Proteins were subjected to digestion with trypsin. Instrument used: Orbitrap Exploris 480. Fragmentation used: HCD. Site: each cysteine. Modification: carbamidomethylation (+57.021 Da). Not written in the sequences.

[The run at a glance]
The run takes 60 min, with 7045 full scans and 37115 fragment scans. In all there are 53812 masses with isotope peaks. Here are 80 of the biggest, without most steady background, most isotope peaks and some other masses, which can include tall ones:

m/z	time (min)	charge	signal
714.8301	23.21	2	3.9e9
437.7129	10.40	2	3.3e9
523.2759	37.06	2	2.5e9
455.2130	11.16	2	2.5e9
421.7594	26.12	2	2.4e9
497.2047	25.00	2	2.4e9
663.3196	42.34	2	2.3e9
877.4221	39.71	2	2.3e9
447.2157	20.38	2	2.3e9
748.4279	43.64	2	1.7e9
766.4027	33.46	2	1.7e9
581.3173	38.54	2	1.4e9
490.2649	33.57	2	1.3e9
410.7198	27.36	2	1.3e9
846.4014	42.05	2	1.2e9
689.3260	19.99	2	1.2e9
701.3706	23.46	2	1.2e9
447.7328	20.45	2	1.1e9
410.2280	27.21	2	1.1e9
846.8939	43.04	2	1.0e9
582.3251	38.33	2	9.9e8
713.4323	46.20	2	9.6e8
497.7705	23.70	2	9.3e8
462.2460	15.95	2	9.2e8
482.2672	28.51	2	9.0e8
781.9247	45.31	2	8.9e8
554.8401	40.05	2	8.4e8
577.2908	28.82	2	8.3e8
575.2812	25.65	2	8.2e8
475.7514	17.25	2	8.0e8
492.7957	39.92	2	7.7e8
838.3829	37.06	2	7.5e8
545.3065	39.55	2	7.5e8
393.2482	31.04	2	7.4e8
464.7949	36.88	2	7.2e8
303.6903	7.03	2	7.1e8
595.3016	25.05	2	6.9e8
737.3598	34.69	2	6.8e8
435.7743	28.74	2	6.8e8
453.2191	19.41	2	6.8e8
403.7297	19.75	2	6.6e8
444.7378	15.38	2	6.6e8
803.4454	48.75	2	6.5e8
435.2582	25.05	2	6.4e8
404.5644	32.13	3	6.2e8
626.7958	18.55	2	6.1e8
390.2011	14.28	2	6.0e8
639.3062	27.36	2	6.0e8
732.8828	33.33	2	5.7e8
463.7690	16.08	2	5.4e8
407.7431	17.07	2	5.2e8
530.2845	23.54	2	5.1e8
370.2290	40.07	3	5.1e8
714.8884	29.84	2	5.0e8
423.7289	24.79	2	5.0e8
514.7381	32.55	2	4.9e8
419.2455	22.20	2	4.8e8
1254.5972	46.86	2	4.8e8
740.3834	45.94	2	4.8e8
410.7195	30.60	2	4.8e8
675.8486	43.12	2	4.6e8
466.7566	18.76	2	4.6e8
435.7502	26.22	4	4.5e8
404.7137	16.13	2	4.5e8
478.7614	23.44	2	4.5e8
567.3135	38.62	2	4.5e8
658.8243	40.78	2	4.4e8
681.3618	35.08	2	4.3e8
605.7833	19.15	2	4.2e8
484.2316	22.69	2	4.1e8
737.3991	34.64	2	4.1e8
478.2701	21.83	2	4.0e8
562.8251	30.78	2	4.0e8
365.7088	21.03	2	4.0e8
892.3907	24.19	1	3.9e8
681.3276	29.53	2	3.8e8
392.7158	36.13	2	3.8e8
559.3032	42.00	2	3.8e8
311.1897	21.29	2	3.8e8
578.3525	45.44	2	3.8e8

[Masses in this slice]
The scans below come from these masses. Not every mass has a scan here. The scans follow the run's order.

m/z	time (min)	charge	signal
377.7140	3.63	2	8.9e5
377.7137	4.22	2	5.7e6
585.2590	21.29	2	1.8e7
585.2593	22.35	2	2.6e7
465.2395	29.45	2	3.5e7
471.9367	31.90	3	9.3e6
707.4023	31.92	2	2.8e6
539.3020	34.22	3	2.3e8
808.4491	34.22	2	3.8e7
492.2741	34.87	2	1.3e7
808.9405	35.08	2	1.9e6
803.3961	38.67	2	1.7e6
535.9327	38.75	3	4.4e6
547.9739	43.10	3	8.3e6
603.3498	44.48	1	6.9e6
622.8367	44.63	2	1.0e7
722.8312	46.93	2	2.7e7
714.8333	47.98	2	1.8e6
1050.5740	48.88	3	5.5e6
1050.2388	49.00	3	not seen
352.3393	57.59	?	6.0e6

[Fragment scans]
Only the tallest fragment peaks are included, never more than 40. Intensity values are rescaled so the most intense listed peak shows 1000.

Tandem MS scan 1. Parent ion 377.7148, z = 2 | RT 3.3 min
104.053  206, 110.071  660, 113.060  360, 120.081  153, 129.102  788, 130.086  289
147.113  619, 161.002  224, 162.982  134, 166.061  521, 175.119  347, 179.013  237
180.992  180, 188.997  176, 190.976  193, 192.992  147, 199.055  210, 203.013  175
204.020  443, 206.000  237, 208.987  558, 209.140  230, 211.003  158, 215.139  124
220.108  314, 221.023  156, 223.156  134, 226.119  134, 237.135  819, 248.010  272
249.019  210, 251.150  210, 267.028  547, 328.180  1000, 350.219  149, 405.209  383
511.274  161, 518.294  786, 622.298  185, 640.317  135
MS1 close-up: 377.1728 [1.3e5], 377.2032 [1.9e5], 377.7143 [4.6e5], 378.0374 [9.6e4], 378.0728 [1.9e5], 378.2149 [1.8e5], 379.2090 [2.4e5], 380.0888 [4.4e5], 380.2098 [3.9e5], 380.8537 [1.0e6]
Matched peaks: y1 = 147.11, y4 = 405.21, y5 = 518.29, y6^2 = 328.18, b2 = 237.14, b3 = 350.22, y1-18 = 129.10, y1-17 = 130.09, a2 = 209.14, imm. H = 110.07
Best match: VHLSGNK (99%)

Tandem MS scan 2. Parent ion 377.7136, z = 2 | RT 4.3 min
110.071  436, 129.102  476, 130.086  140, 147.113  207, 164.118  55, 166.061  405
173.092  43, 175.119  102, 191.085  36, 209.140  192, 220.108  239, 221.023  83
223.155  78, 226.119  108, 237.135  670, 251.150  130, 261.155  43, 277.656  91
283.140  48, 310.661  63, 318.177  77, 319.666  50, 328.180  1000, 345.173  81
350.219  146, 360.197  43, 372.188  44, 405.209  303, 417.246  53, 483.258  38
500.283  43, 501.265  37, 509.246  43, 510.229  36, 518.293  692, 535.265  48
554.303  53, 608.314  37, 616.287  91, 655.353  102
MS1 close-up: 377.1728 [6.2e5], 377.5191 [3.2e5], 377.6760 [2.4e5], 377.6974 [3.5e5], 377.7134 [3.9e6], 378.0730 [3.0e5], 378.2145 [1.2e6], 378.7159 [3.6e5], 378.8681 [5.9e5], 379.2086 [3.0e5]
Same precursor as scan 1. Shared peaks include that scan's b2, b3, y1, y4, y5 and y6^2.
Matched peaks: y1 = 147.11, y2 = 261.16, y3 = 318.18, y4 = 405.21, y5 = 518.29, y6 = 655.35, y6^2 = 328.18, b2 = 237.14, b3 = 350.22, b6 = 608.31, y1-18 = 129.10, y1-17 = 130.09, y5-18 = 500.28, y5-17 = 501.27, y6-17^2 = 319.67, a2 = 209.14, int(HL-28) = 223.16, int(HL) = 251.15, int(LSGN) = 372.19, imm. H = 110.07
Best match: VHLSGNK (99%)

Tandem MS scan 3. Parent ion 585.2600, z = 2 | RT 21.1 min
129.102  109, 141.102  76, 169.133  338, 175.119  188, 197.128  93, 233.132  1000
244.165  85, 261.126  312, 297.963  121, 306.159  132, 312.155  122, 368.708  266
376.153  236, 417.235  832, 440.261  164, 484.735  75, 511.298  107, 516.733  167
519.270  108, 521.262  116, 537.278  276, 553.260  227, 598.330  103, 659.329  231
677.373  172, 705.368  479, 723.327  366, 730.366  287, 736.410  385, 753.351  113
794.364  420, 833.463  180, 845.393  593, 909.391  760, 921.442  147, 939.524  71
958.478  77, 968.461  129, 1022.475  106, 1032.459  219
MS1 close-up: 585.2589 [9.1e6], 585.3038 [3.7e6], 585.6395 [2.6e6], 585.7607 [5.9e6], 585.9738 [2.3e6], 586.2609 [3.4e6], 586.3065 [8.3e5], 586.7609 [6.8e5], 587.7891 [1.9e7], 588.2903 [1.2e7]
Matched peaks: y1 = 175.12, y2 = 306.16, y4 = 519.27, y6 = 723.33, y7 = 794.36, y8 = 909.39, y9 = 1022.48, b2 = 261.13, b3 = 376.15, y6-64 = 659.33, y7-64 = 730.37, y8-64 = 845.39, y9-64 = 958.48, b2-64 = 197.13, b3-64 = 312.16, a2 = 233.13, parent-64^2 = 553.26
Best match: M(ox)LDAGM(ox)NVMR (99%)

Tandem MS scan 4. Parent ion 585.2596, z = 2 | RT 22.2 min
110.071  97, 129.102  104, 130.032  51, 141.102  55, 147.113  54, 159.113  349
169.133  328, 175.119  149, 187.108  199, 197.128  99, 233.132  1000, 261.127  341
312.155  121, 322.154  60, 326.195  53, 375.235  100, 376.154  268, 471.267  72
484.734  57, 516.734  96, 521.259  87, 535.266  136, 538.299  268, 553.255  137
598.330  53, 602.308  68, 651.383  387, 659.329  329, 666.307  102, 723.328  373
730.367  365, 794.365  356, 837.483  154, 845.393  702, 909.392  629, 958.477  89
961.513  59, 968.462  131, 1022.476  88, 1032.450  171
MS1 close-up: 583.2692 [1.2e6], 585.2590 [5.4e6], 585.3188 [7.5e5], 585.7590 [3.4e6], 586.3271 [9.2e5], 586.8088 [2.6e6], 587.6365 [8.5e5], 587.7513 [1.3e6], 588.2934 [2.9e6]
Same precursor as scan 3. A modification may sit on another residue here, which would move the fragments between the two sites. The peaks in common include that scan's b2, b3, y1, y6, y7, y8 and y9.
Matched peaks: y1 = 175.12, y2 = 322.15, y4 = 535.27, y5 = 666.31, y6 = 723.33, y7 = 794.37, y8 = 909.39, y9 = 1022.48, b2 = 261.13, b3 = 376.15, y4-64 = 471.27, y5-64 = 602.31, y6-64 = 659.33, y7-64 = 730.37, y8-64 = 845.39, y9-64 = 958.48, b2-64 = 197.13, b3-64 = 312.16, a2 = 233.13
Best match: M(ox)LDAGMNVM(ox)R (99%)

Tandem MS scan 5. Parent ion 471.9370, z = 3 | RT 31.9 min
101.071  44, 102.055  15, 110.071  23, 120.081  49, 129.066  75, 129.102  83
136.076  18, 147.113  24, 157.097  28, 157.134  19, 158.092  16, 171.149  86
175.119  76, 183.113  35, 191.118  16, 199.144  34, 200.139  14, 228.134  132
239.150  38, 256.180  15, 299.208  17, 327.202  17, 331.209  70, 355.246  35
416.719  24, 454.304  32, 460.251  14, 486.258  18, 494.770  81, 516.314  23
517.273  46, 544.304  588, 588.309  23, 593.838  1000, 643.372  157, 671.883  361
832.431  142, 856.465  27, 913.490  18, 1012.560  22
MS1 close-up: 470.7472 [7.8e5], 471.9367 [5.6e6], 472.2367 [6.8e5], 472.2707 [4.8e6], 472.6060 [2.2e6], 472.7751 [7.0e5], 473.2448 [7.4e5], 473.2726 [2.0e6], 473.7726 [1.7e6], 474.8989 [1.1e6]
Matched peaks: y1 = 175.12, y3 = 331.21, y4 = 460.25, y5 = 517.27, y6 = 588.31, y8 = 832.43, y8^2 = 416.72, y9^2 = 494.77, y10^2 = 544.30, y11^2 = 593.84, y12^2 = 643.37, y13^2 = 671.88, b2 = 129.07, b3 = 228.13, b4 = 327.20, y1-17 = 158.09, y9-17^2 = 486.26, a2 = 101.07, a3 = 200.14, a4 = 299.21, int(GV-28) = 129.10, int(GV) = 157.10, int(VV-28) = 171.15, int(VV) = 199.14, int(VVR) = 355.25, imm. E = 102.06, imm. F = 120.08
Best match: AGVVVRPFAGEGVR (99%)

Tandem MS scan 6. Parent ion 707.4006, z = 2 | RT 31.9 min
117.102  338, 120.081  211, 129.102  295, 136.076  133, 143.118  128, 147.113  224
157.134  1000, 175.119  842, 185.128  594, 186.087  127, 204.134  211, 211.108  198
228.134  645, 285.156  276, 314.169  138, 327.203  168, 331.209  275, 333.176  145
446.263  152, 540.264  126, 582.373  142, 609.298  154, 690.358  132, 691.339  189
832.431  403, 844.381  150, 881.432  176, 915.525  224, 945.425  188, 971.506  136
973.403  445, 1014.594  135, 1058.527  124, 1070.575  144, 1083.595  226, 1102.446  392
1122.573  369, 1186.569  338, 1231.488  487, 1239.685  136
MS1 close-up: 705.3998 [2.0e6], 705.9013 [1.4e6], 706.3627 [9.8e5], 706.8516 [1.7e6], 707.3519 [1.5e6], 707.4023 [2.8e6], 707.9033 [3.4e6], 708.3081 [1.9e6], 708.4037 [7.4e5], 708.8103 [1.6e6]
The same neutral mass as scan 5, at another charge and at about the same time. The peaks in common include scan 5's b3, b4, y1, y3 and y8.
Matched peaks: y1 = 175.12, y3 = 331.21, y8 = 832.43, b3 = 228.13, b4 = 327.20, b6 = 582.37, b11 = 1083.60, b13 = 1239.69, y9-17 = 971.51, y10-17 = 1070.58, imm. F = 120.08
Best match: AGVVVRPFAGEGVR (90%)

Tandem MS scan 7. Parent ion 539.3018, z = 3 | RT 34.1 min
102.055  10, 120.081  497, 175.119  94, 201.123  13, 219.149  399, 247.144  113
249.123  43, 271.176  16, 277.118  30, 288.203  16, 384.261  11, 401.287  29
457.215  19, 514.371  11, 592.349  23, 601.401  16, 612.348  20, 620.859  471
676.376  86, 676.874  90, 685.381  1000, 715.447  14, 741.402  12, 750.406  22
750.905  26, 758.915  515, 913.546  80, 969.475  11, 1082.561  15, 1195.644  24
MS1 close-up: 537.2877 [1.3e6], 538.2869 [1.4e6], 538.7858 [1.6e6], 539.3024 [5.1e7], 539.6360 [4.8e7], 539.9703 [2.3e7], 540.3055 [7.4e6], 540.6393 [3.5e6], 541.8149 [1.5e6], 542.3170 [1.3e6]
Matched peaks: y1 = 175.12, y2 = 288.20, y3 = 401.29, y4 = 514.37, y5 = 601.40, y6 = 715.45, y8 = 913.55, y10^2 = 592.35, y11^2 = 620.86, y12^2 = 685.38, y13^2 = 758.92, b2 = 247.14, y2-17 = 271.18, y3-17 = 384.26, y11-17^2 = 612.35, y12-18^2 = 676.38, y12-17^2 = 676.87, y13-17^2 = 750.41, a2 = 219.15, int(SI) = 201.12, int(FE-28) = 249.12, int(FE) = 277.12, int(EGNR) = 457.22, imm. E = 102.06, imm. F = 120.08, y13-17^2+i = 750.91
Best match: VFEGNRPTNSILLR (99%)

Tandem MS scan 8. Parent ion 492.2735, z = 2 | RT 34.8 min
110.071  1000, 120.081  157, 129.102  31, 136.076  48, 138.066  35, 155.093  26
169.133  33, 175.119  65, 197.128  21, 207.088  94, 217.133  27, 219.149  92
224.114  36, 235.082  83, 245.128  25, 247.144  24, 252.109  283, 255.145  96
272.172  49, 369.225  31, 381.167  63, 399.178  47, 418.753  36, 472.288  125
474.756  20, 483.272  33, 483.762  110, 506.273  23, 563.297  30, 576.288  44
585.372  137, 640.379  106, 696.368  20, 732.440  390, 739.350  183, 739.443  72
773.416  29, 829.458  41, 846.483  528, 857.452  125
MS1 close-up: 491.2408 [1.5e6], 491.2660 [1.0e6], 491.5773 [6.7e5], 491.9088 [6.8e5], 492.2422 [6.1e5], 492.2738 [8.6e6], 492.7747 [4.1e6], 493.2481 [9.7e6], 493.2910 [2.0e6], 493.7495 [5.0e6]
Matched peaks: y1 = 175.12, y2 = 272.17, y5 = 585.37, y6 = 732.44, y7 = 846.48, b2 = 252.11, b3 = 399.18, y2-17 = 255.15, y7-17 = 829.46, b2-17 = 235.08, b3-18 = 381.17, a2 = 224.11, parent-18^2 = 483.27, parent-17^2 = 483.76, int(FV-28) = 219.15, int(FV) = 247.14, imm. H = 110.07, imm. F = 120.08
Best match: HNFVTLPR (99%)

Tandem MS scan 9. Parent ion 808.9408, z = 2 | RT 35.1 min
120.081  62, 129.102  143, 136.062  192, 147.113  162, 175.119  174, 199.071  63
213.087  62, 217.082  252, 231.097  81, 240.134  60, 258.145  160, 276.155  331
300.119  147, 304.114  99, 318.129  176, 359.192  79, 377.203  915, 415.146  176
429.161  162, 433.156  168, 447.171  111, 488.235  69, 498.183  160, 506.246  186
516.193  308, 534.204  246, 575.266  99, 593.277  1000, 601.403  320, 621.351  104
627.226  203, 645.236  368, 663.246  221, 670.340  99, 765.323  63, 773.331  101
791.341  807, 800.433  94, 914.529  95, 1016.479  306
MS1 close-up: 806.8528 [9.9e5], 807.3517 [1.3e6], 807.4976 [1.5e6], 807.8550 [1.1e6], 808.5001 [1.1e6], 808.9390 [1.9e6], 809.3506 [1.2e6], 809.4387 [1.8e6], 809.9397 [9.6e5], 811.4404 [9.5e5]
Compared with scan 7, the neutral mass is about 0.98 Da heavier. The peaks in common include scan 7's y1 and y5. Moved by the same mass, divided by the ion's charge: that scan's y8 to 914.53, y11^2 to 621.35.
Matched peaks: y1 = 175.12, y5 = 601.40, y8 = 914.53, y11^2 = 621.35, b9 = 1016.48, parent-17^2 = 800.43, imm. F = 120.08
Best match: VFEGNRPTN(deam)SILLR (70%)

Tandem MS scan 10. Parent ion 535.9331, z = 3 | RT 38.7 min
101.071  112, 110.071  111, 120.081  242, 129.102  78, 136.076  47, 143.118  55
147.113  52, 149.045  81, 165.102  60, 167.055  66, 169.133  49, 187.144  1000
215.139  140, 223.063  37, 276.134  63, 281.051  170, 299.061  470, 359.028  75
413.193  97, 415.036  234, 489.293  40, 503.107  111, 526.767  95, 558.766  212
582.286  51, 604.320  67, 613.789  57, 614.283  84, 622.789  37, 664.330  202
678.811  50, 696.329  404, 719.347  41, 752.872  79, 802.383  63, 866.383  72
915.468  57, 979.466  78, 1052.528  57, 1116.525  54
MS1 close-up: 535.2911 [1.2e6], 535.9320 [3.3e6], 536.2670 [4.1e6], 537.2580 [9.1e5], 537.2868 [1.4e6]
Matched peaks: y1 = 147.11, y3 = 489.29, y4 = 604.32, y5 = 719.35, y6 = 866.38, y7 = 979.47, y8 = 1116.53, y8^2 = 558.77, y9^2 = 622.79, y10^2 = 696.33, y11^2 = 752.87, b2 = 215.14, y1-18 = 129.10, y6-64 = 802.38, y7-64 = 915.47, y8-64 = 1052.53, y8-64^2 = 526.77, y9-18^2 = 613.79, y9-17^2 = 614.28, y10-64^2 = 664.33, a2 = 187.14, int(FQ) = 276.13, int(FQH) = 413.19, imm. Q = 101.07, imm. H = 110.07, imm. F = 120.08
Best match: TLFQHLM(ox)DDRWK (99%)

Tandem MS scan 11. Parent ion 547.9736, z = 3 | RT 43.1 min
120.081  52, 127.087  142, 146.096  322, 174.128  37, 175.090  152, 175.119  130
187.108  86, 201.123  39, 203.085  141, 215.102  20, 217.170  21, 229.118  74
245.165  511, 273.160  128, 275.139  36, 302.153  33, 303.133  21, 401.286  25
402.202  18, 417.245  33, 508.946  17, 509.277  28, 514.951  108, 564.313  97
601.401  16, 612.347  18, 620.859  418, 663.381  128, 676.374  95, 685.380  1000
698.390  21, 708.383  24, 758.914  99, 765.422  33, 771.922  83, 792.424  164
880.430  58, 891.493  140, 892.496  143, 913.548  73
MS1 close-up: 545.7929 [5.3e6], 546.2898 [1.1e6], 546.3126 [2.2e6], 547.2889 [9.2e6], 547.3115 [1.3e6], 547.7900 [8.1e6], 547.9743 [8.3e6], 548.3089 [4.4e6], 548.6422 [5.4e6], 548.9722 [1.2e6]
Relative to scan 7, the neutral mass is about 26.02 Da heavier. Recurring here: that scan's y1, y3, y5, y8, y11^2, y12^2 and y13^2. Moved by the same mass: scan 7's b2 to 273.16.
Matched peaks: y1 = 175.12, y3 = 401.29, y5 = 601.40, y8 = 913.55, y11^2 = 620.86, y12^2 = 685.38, y13^2 = 758.91, b2 = 273.16, b3 = 402.20, y11-17^2 = 612.35, y12-18^2 = 676.37, a2 = 245.17, int(SI) = 201.12, imm. F = 120.08
Best match: (+26)-VFEGNRPTNSILLR (75%)

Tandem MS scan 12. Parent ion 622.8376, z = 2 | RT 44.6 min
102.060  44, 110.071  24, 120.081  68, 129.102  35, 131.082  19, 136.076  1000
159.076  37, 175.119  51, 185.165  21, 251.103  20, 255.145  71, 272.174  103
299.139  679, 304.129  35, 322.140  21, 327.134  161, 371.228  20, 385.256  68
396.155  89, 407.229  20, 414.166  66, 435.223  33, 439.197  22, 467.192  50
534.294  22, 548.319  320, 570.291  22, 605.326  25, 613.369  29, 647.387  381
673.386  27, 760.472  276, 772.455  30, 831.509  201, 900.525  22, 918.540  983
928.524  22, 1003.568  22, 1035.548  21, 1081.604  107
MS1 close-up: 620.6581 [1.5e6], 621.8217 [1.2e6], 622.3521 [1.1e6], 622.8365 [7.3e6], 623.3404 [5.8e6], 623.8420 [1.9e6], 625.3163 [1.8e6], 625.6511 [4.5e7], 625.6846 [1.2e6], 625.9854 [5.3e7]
Matched peaks: y1 = 175.12, y2 = 272.17, y3 = 385.26, y4 = 548.32, y5 = 647.39, y6 = 760.47, y7 = 831.51, y8 = 918.54, y9 = 1081.60, b2 = 327.13, b3 = 414.17, y2-17 = 255.15, y8-18 = 900.53, b3-18 = 396.16, b4-18 = 467.19, a2 = 299.14, int(SA-28) = 131.08, int(SA) = 159.08, int(YS) = 251.10, int(YSA-18) = 304.13, int(YSA) = 322.14, int(SALV) = 371.23, int(YSAL) = 435.22, imm. Y = 136.08
Best match: YYSALVYLPR (99%)

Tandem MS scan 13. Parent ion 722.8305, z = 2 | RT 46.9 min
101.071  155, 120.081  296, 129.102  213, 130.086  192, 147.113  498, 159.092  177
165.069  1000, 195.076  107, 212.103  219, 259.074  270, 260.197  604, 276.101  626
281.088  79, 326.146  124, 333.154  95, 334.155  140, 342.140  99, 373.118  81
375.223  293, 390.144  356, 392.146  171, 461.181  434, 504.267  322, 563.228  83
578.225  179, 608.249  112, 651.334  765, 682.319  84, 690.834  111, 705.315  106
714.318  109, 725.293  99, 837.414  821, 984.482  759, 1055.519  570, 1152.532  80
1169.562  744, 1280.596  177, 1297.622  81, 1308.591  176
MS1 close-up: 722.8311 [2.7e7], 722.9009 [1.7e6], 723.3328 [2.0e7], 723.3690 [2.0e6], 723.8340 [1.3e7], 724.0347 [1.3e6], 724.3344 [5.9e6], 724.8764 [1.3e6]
Matched peaks: y1 = 147.11, y2 = 260.20, y3 = 375.22, y4 = 504.27, y5 = 651.33, y6 = 837.41, y7 = 984.48, y8 = 1055.52, y9 = 1169.56, y10 = 1297.62, b2 = 276.10, b3 = 390.14, b4 = 461.18, b5 = 608.25, y1-18 = 129.10, y1-17 = 130.09, y9-17 = 1152.53, y10-17 = 1280.60, b2-64 = 212.10, b2-17 = 259.07, b3-64 = 326.15, b3-17 = 373.12, parent-64^2 = 690.83, parent-17^2 = 714.32, int(NAF) = 333.15, int(FW) = 334.16, int(FED) = 392.15, int(WFED) = 578.23, imm. Q = 101.07, imm. F = 120.08, imm. W = 159.09
Best match: M(ox)QNAFWFEDIK (99%)

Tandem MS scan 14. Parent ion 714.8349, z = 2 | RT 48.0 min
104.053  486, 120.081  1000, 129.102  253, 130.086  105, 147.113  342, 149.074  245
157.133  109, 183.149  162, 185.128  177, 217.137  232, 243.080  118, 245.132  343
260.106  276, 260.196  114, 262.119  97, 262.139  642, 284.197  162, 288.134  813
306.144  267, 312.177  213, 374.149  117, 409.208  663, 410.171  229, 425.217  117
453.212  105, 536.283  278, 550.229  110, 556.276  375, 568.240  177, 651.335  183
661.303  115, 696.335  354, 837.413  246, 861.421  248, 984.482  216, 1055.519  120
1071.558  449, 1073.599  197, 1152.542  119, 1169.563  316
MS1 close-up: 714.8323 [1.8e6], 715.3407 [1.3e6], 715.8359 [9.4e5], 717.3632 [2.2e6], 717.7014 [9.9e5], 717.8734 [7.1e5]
Against scan 13, this peptide measures about 15.99 Da lighter. The peaks in common include that scan's y1, y2, y5, y6, y7, y8 and y9. Moved by the same mass: scan 13's b2 to 260.11, b3 to 374.15.
Matched peaks: y1 = 147.11, y2 = 260.20, y5 = 651.34, y6 = 837.41, y7 = 984.48, y8 = 1055.52, y9 = 1169.56, b2 = 260.11, b3 = 374.15, y1-18 = 129.10, y1-17 = 130.09, y9-17 = 1152.54, b2-17 = 243.08, imm. M = 104.05, imm. F = 120.08
Best match: MQNAFWFEDIK (99%)

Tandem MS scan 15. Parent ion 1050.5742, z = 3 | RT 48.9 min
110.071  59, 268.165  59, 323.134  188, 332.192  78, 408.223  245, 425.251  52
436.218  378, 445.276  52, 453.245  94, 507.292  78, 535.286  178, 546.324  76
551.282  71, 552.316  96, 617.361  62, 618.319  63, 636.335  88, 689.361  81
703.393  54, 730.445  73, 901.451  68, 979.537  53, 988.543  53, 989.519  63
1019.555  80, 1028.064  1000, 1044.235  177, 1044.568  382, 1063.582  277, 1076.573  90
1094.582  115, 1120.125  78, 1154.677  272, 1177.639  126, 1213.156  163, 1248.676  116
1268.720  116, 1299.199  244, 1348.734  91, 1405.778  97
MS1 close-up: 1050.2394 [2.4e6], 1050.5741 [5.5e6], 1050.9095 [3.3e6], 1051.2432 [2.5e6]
Matched peaks: y3 = 332.19, y4 = 445.28, y5 = 546.32, y6 = 617.36, y7 = 730.45, y11 = 1154.68, y12 = 1268.72, y13 = 1405.78, y13^2 = 703.39, y19^2 = 979.54, y20^2 = 1028.06, y21^2 = 1063.58, y22^2 = 1120.13, y23^2 = 1177.64, y24^2 = 1213.16, y25^2 = 1248.68, y26^2 = 1299.20, y27^2 = 1348.73, y30^3 = 988.54, b5 = 453.25, b6 = 552.32, b12 = 1094.58, y20-17^2 = 1019.56, b4-17 = 323.13, b5-17 = 436.22, b6-17 = 535.29, b7-17 = 636.34, b12-18 = 1076.57, a5 = 425.25, parent-18^3 = 1044.24, parent-17^3 = 1044.57, int(PGL) = 268.17, int(PPAGVE) = 551.28, imm. H = 110.07
Best match: QGPGLVTAADIAPPAGVEVHNPDLVLATLNAK with an M+1 precursor (99%)

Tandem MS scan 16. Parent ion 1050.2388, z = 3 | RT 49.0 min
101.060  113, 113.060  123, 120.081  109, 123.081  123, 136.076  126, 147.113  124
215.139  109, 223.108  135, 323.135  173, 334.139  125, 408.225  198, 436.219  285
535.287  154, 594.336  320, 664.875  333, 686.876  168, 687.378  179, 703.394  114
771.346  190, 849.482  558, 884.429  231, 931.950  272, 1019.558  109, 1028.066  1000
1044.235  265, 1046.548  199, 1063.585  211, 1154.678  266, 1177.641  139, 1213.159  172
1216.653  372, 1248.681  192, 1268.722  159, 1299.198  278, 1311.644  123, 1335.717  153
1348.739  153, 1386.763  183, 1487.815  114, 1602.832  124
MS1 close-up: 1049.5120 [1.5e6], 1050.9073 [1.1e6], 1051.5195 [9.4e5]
Matched peaks: y1 = 147.11, y11 = 1154.68, y12 = 1268.72, y13^2 = 703.39, y20^2 = 1028.07, y21^2 = 1063.59, y23^2 = 1177.64, y24^2 = 1213.16, y25^2 = 1248.68, y26^2 = 1299.20, y27^2 = 1348.74, b22^2 = 1046.55, y14-17 = 1487.82, y20-17^2 = 1019.56, b4-17 = 323.14, b5-17 = 436.22, b6-17 = 535.29, parent-18^3 = 1044.24, int(TL) = 215.14
Best match: QGPGLVTAADIAPPAGVEVHNPDLVLATLNAK (90%)

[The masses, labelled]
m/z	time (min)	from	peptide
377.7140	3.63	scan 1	VHLSGNK
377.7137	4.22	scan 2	VHLSGNK
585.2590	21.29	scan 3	M(ox)LDAGM(ox)NVMR
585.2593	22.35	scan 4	M(ox)LDAGMNVM(ox)R
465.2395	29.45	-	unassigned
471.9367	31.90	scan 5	AGVVVRPFAGEGVR
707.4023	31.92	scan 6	AGVVVRPFAGEGVR
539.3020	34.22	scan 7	VFEGNRPTNSILLR
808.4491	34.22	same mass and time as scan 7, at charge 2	VFEGNRPTNSILLR
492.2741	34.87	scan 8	HNFVTLPR
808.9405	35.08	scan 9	VFEGNRPTN(deam)SILLR (uncertain)
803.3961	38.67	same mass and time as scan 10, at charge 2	TLFQHLM(ox)DDRWK
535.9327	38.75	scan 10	TLFQHLM(ox)DDRWK
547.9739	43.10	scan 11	(+26)-VFEGNRPTNSILLR (uncertain)
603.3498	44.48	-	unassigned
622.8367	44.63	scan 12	YYSALVYLPR
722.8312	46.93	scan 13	M(ox)QNAFWFEDIK
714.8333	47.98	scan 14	MQNAFWFEDIK
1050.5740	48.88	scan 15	QGPGLVTAADIAPPAGVEVHNPDLVLATLNAK with an M+1 precursor
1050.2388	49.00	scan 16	QGPGLVTAADIAPPAGVEVHNPDLVLATLNAK
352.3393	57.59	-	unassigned